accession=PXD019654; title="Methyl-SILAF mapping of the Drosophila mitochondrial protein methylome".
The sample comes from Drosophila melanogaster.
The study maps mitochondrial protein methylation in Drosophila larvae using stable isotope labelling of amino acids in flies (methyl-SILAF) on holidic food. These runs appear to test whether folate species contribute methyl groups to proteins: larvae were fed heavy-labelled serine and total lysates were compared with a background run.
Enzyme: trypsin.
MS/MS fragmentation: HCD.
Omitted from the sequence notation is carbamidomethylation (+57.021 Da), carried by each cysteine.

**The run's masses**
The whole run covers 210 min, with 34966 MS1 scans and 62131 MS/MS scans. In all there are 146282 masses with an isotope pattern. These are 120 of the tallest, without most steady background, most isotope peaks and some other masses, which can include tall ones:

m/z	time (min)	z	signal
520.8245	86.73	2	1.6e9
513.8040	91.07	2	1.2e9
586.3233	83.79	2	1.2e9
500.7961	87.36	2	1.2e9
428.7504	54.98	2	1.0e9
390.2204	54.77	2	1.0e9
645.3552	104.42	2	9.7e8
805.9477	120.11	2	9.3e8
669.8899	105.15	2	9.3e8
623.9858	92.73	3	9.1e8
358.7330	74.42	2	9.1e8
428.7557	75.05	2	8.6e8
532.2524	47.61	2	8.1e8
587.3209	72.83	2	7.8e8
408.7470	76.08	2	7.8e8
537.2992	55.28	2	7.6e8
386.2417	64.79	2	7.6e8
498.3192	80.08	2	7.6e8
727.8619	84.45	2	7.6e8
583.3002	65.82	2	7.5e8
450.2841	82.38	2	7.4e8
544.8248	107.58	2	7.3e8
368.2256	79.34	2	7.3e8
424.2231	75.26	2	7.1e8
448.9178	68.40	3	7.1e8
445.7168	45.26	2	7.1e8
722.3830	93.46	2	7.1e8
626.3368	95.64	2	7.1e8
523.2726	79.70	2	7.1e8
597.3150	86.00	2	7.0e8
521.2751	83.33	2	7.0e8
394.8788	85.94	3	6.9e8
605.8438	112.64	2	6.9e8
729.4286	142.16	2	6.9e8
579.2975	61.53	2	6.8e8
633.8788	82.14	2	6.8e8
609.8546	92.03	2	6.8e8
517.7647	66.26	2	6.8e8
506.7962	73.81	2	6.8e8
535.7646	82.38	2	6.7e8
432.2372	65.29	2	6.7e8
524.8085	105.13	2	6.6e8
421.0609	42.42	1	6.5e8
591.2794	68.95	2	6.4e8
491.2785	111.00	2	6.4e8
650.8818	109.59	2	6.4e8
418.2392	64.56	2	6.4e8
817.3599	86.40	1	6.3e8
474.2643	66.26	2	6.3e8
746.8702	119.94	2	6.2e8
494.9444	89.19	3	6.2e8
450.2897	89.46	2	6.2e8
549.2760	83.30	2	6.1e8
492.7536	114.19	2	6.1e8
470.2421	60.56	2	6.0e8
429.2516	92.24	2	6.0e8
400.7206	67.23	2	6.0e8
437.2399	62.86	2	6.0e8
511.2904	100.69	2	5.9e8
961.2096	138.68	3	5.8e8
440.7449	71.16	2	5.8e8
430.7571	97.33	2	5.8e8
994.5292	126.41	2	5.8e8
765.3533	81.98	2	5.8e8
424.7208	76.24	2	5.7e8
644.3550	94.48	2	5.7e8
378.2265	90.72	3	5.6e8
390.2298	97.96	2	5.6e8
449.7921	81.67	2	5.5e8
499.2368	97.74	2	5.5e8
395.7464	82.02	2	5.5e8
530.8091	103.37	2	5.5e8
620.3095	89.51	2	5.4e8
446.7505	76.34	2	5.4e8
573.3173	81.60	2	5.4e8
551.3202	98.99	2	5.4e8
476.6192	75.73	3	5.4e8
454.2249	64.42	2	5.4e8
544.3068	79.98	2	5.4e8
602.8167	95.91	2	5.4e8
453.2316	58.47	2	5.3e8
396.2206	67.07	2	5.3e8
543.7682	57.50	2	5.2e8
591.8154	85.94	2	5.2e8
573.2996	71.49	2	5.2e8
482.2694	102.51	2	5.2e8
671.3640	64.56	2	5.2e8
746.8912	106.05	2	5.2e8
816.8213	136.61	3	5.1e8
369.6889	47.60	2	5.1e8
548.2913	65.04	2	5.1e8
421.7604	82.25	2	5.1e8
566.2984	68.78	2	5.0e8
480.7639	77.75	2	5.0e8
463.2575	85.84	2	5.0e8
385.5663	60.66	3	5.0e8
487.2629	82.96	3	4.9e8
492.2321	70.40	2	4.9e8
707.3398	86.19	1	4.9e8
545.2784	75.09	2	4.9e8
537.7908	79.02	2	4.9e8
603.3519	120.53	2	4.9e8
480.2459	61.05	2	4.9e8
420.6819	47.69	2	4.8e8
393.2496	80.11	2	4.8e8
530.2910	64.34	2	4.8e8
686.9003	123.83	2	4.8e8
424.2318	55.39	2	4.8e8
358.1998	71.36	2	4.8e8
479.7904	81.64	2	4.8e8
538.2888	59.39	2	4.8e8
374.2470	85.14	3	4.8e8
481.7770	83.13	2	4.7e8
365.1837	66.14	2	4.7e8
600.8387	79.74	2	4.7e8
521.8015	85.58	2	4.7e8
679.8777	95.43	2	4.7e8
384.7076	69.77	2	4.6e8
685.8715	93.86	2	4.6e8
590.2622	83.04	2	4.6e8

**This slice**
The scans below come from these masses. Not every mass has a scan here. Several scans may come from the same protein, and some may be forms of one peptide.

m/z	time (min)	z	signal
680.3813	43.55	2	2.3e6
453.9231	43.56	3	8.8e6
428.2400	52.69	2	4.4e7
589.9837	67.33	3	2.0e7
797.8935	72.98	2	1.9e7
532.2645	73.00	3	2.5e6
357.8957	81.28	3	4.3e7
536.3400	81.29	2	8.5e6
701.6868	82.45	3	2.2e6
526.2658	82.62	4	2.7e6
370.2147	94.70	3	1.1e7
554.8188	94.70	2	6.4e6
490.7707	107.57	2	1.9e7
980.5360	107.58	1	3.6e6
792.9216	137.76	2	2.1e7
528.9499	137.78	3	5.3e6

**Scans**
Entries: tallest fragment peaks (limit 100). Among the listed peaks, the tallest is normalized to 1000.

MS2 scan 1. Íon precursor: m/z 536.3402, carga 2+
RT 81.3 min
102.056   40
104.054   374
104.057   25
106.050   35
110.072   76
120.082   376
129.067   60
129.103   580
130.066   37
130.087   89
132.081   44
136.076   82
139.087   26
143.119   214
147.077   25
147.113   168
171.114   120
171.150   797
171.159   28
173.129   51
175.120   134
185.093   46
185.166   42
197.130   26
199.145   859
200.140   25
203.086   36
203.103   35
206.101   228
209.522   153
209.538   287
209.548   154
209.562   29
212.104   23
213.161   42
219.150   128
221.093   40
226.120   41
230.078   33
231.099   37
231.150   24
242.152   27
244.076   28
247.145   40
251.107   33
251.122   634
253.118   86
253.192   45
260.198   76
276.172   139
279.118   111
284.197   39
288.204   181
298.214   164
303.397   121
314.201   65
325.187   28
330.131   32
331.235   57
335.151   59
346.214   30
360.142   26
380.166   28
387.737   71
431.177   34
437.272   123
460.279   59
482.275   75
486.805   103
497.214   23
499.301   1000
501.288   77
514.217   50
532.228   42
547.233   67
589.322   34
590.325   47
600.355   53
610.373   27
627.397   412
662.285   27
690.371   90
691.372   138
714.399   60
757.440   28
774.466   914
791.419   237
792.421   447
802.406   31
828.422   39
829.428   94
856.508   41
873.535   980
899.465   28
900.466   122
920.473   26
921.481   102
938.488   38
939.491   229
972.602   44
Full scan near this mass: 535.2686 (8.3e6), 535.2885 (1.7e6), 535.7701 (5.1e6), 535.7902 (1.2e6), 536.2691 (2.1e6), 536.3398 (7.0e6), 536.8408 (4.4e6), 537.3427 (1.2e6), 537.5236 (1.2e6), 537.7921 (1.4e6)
Ions assigned:
imm F	120.08
a2	171.15
y1	175.12
b2	199.15
int. PN	212.10
int. VF-CO	219.15
int. VF	247.15
int. FK	276.17
y2	288.20
b3	298.21
y5²⁺	314.20
int. PNL	325.19
int. VVF	346.21
y6²⁺	387.74
y7²⁺	437.27
y4-NH3	482.28
y8²⁺	486.81
y4	499.30
y5-NH3	610.37
y5	627.40
y6-NH3	757.44
y6	774.47
y7-NH3	856.51
y7	873.54
y8	972.60
Peptide matches: {"VVVFKPNLR": "very high"}
Protein: Single-stranded DNA-binding protein, mitochondrial (mtSSB, P54622)
Probably mixed in: MFTTEEALK [z=2] - y1 147.11, y2 260.20, b2 279.12, y3 331.24, b3 380.17, y4 460.28, y5 589.32, y6 690.37, y7 791.42, y8 938.49

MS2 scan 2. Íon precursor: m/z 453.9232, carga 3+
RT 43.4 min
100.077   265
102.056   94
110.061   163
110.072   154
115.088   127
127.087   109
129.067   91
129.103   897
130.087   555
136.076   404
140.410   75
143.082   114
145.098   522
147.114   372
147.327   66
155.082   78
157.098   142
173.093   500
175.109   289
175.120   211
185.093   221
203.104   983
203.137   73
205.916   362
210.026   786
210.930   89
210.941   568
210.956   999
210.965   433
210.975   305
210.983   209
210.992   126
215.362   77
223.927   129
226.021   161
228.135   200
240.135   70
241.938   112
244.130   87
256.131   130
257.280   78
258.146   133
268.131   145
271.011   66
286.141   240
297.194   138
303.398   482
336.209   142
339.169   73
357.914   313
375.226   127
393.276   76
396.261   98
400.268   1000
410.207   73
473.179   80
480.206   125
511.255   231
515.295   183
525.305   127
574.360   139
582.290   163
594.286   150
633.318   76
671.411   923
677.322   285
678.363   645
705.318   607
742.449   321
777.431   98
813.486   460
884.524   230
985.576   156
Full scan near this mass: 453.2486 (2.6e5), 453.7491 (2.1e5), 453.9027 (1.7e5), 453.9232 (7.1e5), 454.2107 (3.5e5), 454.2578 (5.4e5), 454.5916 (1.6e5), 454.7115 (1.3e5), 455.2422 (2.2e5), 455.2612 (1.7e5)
Ions assigned:
imm E	102.06
y1-H2O	129.10
y1-NH3	130.09
a2	145.10
y1	147.11
b2-H2O	155.08
b2	173.09
int. AAP	240.14
int. TAA	244.13
b3-H2O	256.13
y2-H2O	258.15
int. PAK	297.19
y6²⁺	336.21
y3	375.23
int. PAKV	396.26
int. PAKVE	525.31
y5	574.36
y6	671.41
y7	742.45
y8	813.49
y9	884.52
y10	985.58
Peptide matches: {"ATTTTAAAPAKVEK": "very high"}
Protein: Single-stranded DNA-binding protein, mitochondrial (mtSSB, P54622)

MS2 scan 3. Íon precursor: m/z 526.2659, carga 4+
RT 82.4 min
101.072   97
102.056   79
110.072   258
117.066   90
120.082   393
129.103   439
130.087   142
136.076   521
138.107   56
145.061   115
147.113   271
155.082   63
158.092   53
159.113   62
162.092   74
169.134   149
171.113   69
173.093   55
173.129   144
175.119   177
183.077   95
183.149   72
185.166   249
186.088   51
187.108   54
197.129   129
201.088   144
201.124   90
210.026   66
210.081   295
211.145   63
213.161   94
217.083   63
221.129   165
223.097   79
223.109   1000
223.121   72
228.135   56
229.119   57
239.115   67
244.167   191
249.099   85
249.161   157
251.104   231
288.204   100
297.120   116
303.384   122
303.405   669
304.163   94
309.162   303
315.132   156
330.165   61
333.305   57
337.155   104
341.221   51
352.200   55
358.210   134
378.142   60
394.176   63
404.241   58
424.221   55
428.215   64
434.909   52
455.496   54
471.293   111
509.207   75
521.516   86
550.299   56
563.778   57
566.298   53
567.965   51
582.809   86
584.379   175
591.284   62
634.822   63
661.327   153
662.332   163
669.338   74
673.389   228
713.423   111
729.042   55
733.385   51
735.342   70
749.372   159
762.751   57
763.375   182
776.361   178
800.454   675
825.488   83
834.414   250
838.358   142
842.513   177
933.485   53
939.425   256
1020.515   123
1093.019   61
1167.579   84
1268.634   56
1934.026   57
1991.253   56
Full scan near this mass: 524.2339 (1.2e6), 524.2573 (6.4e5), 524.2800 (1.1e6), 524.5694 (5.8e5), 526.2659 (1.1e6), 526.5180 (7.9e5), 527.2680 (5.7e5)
Ions assigned:
imm Q	101.07
imm E	102.06
imm H	110.07
a2	117.07
imm F	120.08
y1-H2O	129.10
y1-NH3	130.09
imm Y	136.08
b2	145.06
y1	147.11
y3	424.22
b12²⁺	634.82
b13-H2O²⁺	661.33
y5	662.33
b7	735.34
y6	763.38
b8	834.41
y8	933.49
y9	1020.52
y10	1167.58
b12	1268.63
Peptide matches: {"GSQEHPVVTFSVATHTNYK": "very high"}
Protein: Single-stranded DNA-binding protein, mitochondrial (mtSSB, P54622)

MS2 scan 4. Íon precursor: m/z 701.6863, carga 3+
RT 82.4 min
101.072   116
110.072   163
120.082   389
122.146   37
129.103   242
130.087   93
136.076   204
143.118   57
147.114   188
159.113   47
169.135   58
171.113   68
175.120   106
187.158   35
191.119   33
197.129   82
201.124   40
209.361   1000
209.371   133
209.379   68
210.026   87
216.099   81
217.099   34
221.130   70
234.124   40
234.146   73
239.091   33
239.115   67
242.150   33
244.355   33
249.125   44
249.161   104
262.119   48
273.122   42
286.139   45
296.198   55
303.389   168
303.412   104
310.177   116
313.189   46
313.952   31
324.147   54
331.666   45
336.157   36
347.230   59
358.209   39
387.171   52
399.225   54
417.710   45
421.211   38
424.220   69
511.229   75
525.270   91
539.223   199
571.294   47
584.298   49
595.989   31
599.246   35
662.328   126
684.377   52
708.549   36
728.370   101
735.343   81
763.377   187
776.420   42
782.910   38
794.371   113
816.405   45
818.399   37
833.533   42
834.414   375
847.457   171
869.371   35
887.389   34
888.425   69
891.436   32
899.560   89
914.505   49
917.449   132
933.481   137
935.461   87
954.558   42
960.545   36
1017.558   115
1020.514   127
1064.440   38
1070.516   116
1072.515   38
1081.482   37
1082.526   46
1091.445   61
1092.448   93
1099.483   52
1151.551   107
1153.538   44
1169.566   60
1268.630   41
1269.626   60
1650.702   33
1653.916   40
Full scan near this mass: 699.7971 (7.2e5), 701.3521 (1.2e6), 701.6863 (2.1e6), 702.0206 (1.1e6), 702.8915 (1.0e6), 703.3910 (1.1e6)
Ions assigned:
imm Q	101.07
imm H	110.07
imm F	120.08
y1-H2O	129.10
y1-NH3	130.09
imm Y	136.08
y1	147.11
b3	273.12
int. PVV	296.20
y2	310.18
y5²⁺	331.67
int. TFS	336.16
b8²⁺	417.71
y3	424.22
a5	511.23
y4	525.27
b5	539.22
y10²⁺	584.30
y5	662.33
b7	735.34
y6	763.38
b8-H2O	816.41
b8	834.41
b17-NH3²⁺	888.43
b9-H2O	917.45
y8	933.48
b9	935.46
y9	1020.51
b10	1082.53
b11-H2O	1151.55
b11	1169.57
b12	1268.63
b12+i	1269.63
Peptide matches: {"GSQEHPVVTFSVATHTNYK picked at isotope +1": "very high"}
Protein: Single-stranded DNA-binding protein, mitochondrial (mtSSB, P54622)

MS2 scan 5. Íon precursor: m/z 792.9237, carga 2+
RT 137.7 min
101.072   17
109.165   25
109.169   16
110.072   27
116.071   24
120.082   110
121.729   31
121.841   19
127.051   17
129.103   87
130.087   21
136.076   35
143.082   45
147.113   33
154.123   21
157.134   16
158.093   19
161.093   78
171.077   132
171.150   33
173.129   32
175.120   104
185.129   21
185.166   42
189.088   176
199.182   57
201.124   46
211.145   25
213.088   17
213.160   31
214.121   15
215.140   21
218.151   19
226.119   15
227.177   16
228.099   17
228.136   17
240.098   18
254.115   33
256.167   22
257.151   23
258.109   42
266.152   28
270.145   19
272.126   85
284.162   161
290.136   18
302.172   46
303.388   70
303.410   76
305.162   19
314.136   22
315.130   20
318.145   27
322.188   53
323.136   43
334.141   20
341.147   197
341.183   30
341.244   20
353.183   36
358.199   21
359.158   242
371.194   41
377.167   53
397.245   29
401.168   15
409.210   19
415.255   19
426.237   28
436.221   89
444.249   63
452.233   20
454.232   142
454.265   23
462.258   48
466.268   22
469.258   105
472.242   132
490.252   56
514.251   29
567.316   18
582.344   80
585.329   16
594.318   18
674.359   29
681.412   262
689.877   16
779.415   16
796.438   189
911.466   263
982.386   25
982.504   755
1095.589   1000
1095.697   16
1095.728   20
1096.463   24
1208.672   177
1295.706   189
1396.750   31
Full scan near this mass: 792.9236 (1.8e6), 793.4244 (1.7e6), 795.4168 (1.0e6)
Ions assigned:
imm F	120.08
int. IA-CO	157.13
y1-NH3	158.09
a2	161.09
b2-H2O	171.08
int. SI-CO	173.13
y1	175.12
int. IA	185.13
int. VL-CO	185.17
b2	189.09
int. II-CO	199.18
int. SI	201.12
int. VL	213.16
int. II	227.18
b3-H2O	272.13
int. TSI-H2O	284.16
b3	290.14
int. TSI	302.17
y2-NH3	305.16
y2	322.19
b4-H2O	359.16
b4	377.17
int. ADDV	401.17
int. TSII	415.26
y3-NH3	452.23
a5	462.26
y3	469.26
b5-H2O	472.24
b5	490.25
y4	582.34
b6-H2O	585.33
y5	681.41
y12-H2O²⁺	689.88
y6-NH3	779.42
y6	796.44
y7	911.47
y8	982.50
y9	1095.59
y10	1208.67
y11	1295.71
y12	1396.75
Peptide matches: {"TSTSIIADDVLFFR": "very high"}
Protein: Single-stranded DNA-binding protein, mitochondrial (mtSSB, P54622)

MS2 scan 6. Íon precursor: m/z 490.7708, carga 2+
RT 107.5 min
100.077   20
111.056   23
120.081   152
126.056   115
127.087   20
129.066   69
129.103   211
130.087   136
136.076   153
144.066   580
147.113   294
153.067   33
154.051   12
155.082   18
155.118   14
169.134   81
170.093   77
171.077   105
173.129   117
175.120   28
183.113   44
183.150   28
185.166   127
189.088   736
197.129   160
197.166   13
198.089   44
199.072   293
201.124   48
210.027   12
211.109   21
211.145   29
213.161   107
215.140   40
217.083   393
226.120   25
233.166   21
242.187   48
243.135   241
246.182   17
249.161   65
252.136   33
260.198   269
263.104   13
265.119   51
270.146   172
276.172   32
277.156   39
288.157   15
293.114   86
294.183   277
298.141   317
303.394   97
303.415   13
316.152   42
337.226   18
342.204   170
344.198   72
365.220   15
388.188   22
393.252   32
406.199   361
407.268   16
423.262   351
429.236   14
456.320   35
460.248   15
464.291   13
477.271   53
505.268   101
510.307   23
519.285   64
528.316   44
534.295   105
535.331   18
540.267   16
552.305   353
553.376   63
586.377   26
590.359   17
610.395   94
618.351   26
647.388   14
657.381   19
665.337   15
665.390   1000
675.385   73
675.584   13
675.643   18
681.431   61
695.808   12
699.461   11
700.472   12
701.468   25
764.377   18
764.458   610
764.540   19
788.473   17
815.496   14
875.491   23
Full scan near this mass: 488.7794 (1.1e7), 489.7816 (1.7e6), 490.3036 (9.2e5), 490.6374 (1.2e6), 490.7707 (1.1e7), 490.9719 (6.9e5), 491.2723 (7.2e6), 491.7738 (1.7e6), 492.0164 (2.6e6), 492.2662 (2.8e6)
Ions assigned:
y1-H2O	129.10
y1-NH3	130.09
imm Y	136.08
y1	147.11
int. TV-CO	173.13
int. TV-H2O	183.11
int. VL-CO	185.17
a2	189.09
b2-H2O	199.07
int. TV	201.12
int. VL	213.16
int. LE-CO	215.14
b2	217.08
y2-H2O	242.19
int. LE	243.14
int. YL-CO	249.16
y2	260.20
int. EY-CO	265.12
int. YL	277.16
a3	288.16
int. EY	293.11
b3-H2O	298.14
b3	316.15
int. VLE	342.20
int. LEY-H2O	388.19
int. LEY	406.20
y3	423.26
b4	429.24
int. VLEY	505.27
int. LEYL	519.29
y4-H2O	534.30
b5-H2O	540.27
y4	552.31
y5	665.39
y6	764.46
Peptide matches: {"DTVLEYLK": "very high"}
Protein: Single-stranded DNA-binding protein, mitochondrial (mtSSB, P54622)

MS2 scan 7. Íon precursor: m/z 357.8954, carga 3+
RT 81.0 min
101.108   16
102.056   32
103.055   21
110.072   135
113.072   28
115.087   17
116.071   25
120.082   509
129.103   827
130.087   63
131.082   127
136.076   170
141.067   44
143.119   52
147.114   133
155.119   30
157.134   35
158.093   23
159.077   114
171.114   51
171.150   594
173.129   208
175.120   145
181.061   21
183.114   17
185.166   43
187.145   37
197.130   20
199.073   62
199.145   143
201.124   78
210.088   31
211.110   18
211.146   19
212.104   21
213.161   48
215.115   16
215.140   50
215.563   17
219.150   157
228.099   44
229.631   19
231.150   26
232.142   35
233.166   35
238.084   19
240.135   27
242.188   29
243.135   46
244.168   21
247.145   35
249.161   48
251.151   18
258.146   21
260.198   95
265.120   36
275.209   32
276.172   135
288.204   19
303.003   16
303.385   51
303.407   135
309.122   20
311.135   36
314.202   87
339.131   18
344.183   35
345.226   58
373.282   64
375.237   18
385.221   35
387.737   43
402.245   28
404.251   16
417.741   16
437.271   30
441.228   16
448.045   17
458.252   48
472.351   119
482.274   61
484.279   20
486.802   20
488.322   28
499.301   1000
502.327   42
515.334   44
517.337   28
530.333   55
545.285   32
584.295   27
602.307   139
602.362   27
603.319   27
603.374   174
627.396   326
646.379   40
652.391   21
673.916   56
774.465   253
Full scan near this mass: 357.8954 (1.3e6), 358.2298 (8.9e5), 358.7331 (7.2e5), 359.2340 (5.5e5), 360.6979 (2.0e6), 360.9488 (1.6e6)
The same neutral mass as scan 1, in a different charge state and at about the same time. Shared peaks include scan 1's y2, y4, y5, y5²⁺, y6, y6²⁺, y7²⁺ and y8²⁺.
Ions assigned:
imm K	101.11
imm F	120.08
y1-NH3	158.09
a2	171.15
y1	175.12
b2	199.15
int. PN	212.10
int. VF-CO	219.15
int. VF	247.15
int. FK	276.17
y2	288.20
y5²⁺	314.20
y3-NH3	385.22
y6²⁺	387.74
y3	402.25
y7²⁺	437.27
y4-NH3	482.27
y8²⁺	486.80
y4	499.30
y5	627.40
y6	774.47
Peptide matches: {"VVVFKPNLR": "very high"}
Protein: Single-stranded DNA-binding protein, mitochondrial (mtSSB, P54622)

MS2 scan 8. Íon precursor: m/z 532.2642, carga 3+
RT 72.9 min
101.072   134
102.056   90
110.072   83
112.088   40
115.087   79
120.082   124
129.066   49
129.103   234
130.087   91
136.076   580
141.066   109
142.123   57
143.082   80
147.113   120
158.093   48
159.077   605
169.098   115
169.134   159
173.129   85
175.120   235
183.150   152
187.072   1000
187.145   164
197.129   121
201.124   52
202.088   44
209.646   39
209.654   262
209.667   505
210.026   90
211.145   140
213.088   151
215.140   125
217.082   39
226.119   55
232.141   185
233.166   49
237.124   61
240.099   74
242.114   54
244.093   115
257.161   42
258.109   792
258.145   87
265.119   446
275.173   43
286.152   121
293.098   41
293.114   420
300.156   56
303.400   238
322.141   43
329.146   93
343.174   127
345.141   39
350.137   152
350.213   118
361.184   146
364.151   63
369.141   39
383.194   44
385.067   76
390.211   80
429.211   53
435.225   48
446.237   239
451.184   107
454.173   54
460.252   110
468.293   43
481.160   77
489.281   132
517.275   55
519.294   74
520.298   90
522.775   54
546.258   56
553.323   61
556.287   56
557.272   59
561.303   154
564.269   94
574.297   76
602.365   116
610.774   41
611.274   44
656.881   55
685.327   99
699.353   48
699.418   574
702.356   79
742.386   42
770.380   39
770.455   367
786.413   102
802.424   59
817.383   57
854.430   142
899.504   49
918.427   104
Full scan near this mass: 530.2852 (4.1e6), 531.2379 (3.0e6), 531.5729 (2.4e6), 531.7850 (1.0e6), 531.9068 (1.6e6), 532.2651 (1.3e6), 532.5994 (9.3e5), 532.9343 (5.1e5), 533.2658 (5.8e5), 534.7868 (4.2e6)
Ions assigned:
imm Q	101.07
imm E	102.06
y1-H2O	129.10
y1-NH3	130.09
imm Y	136.08
y1	147.11
a2	187.15
b2-H2O	197.13
b2	215.14
y2-H2O	257.16
y2-NH3	258.15
y2	275.17
a3	350.21
y4-NH3	429.21
b4	435.23
y4	446.24
b5-H2O	546.26
y5-NH3	557.27
b5	564.27
y5	574.30
y6-NH3	685.33
y6	702.36
y7	817.38
y8	918.43
Peptide matches: {"ITYGEITDQQGNQK": "very high"}
Protein: Single-stranded DNA-binding protein, mitochondrial (mtSSB, P54622)
Probably mixed in: YEAPLVNTR [z=2] - y1 175.12, b2 293.11, b3 364.15, y3 390.21, y4 489.28, y5 602.37, y6 699.42, y7 770.46, y8 899.50

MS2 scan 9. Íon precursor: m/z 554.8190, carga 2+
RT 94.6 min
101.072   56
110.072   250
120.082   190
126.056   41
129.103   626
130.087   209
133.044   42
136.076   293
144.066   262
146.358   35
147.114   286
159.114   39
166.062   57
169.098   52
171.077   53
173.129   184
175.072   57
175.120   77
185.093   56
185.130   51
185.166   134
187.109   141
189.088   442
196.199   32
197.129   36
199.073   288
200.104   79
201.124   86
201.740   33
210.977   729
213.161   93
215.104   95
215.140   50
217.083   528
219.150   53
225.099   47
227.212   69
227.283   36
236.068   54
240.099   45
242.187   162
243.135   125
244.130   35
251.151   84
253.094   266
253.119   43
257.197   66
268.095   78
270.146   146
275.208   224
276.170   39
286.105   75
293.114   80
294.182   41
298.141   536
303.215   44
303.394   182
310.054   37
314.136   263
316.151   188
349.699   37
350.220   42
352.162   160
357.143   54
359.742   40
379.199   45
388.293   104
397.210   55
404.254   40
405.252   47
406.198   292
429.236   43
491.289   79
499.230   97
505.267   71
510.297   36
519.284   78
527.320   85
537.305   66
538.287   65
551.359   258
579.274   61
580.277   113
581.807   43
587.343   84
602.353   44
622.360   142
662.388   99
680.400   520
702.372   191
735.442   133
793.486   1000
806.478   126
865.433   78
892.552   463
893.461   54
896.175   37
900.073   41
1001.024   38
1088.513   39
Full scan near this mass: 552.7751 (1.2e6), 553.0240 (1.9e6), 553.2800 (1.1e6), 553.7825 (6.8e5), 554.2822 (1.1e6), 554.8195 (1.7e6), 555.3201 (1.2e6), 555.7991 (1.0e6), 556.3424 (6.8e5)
Relative to scan 6, the neutral mass is about 128.10 Da heavier. The peaks in common include that scan's b2, b3, b4 and y1. Shifted by that mass: scan 6's y2 to 388.29 (y3 here), y3 to 551.36 (y4 here), y4 to 680.40 (y5 here), y5 to 793.49 (y6 here), y6 to 892.55 (y7 here).
Ions assigned:
y1-H2O	129.10
y1-NH3	130.09
imm Y	136.08
y1	147.11
a2	189.09
b2-H2O	199.07
b2	217.08
y2-H2O	257.20
y2	275.21
b3-H2O	298.14
b3	316.15
y3	388.29
int. YLK	405.25
int. LEY	406.20
b4	429.24
int. VLEY	505.27
int. LEYL	519.28
y4	551.36
y5-H2O	662.39
y5	680.40
y6	793.49
y7	892.55
Peptide matches: {"DTVLEYLKK": "very high"}
Protein: Single-stranded DNA-binding protein, mitochondrial (mtSSB, P54622)

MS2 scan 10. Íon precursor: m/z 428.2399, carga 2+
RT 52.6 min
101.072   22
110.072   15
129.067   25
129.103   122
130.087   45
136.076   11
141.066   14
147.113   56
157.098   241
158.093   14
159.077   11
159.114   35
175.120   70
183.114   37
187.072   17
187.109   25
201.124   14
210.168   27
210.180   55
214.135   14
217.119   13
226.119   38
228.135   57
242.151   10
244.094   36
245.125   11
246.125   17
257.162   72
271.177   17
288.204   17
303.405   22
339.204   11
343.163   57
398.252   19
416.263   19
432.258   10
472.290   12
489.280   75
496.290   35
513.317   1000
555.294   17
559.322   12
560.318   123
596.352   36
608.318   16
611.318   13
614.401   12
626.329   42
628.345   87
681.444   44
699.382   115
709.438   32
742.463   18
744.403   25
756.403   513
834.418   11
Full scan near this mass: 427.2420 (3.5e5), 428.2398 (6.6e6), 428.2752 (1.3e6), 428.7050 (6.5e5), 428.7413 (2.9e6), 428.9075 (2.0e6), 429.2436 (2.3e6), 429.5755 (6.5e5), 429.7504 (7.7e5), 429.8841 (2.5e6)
Ions assigned:
imm Q	101.07
int. GA	129.07
a2	129.10
b2	157.10
y1-NH3	158.09
int. AD-CO	159.08
y1	175.12
int. AD	187.07
int. PQ	226.12
b3	228.14
int. QL	242.15
int. GAD	244.09
y4²⁺	257.16
y2-NH3	271.18
y2	288.20
int. PQL	339.20
b4	343.16
y3-H2O	398.25
y3	416.26
y4-NH3	496.29
y4	513.32
y5-NH3	611.32
y5	628.35
y6	699.38
y7	756.40
Peptide matches: {"VGADPQLR": "very high"}
Protein: Single-stranded DNA-binding protein, mitochondrial (mtSSB, P54622)
Probably mixed in: NKTPNAVAGAVSR [z=3] - y4 432.26, y5 489.28, b5 555.29, y6 560.32, b6 626.33

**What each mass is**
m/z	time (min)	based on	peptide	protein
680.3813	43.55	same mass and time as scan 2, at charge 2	ATTTTAAAPAKVEK	mtSSB
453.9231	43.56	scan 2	ATTTTAAAPAKVEK	mtSSB
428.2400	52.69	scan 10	VGADPQLR	mtSSB
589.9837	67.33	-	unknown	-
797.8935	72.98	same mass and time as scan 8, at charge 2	ITYGEITDQQGNQK	mtSSB
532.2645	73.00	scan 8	ITYGEITDQQGNQK	mtSSB
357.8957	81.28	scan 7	VVVFKPNLR	mtSSB
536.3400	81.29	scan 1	VVVFKPNLR	mtSSB
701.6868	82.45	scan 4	GSQEHPVVTFSVATHTNYK picked at isotope +1	mtSSB
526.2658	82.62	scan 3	GSQEHPVVTFSVATHTNYK	mtSSB
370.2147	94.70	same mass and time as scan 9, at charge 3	DTVLEYLKK	mtSSB
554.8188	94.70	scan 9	DTVLEYLKK	mtSSB
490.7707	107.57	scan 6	DTVLEYLK	mtSSB
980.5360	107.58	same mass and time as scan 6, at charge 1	DTVLEYLK	mtSSB
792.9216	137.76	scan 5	TSTSIIADDVLFFR	mtSSB
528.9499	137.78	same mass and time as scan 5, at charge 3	TSTSIIADDVLFFR	mtSSB

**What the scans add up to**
- Scans 1, 2, 3, 4, 5, 6, 7, 8, 9 and 10: 8 peptides of Single-stranded DNA-binding protein, mitochondrial (mtSSB, P54622). These scans cover residues 23-36, 47-73, 88-105 and 115-142 of its 146 residues.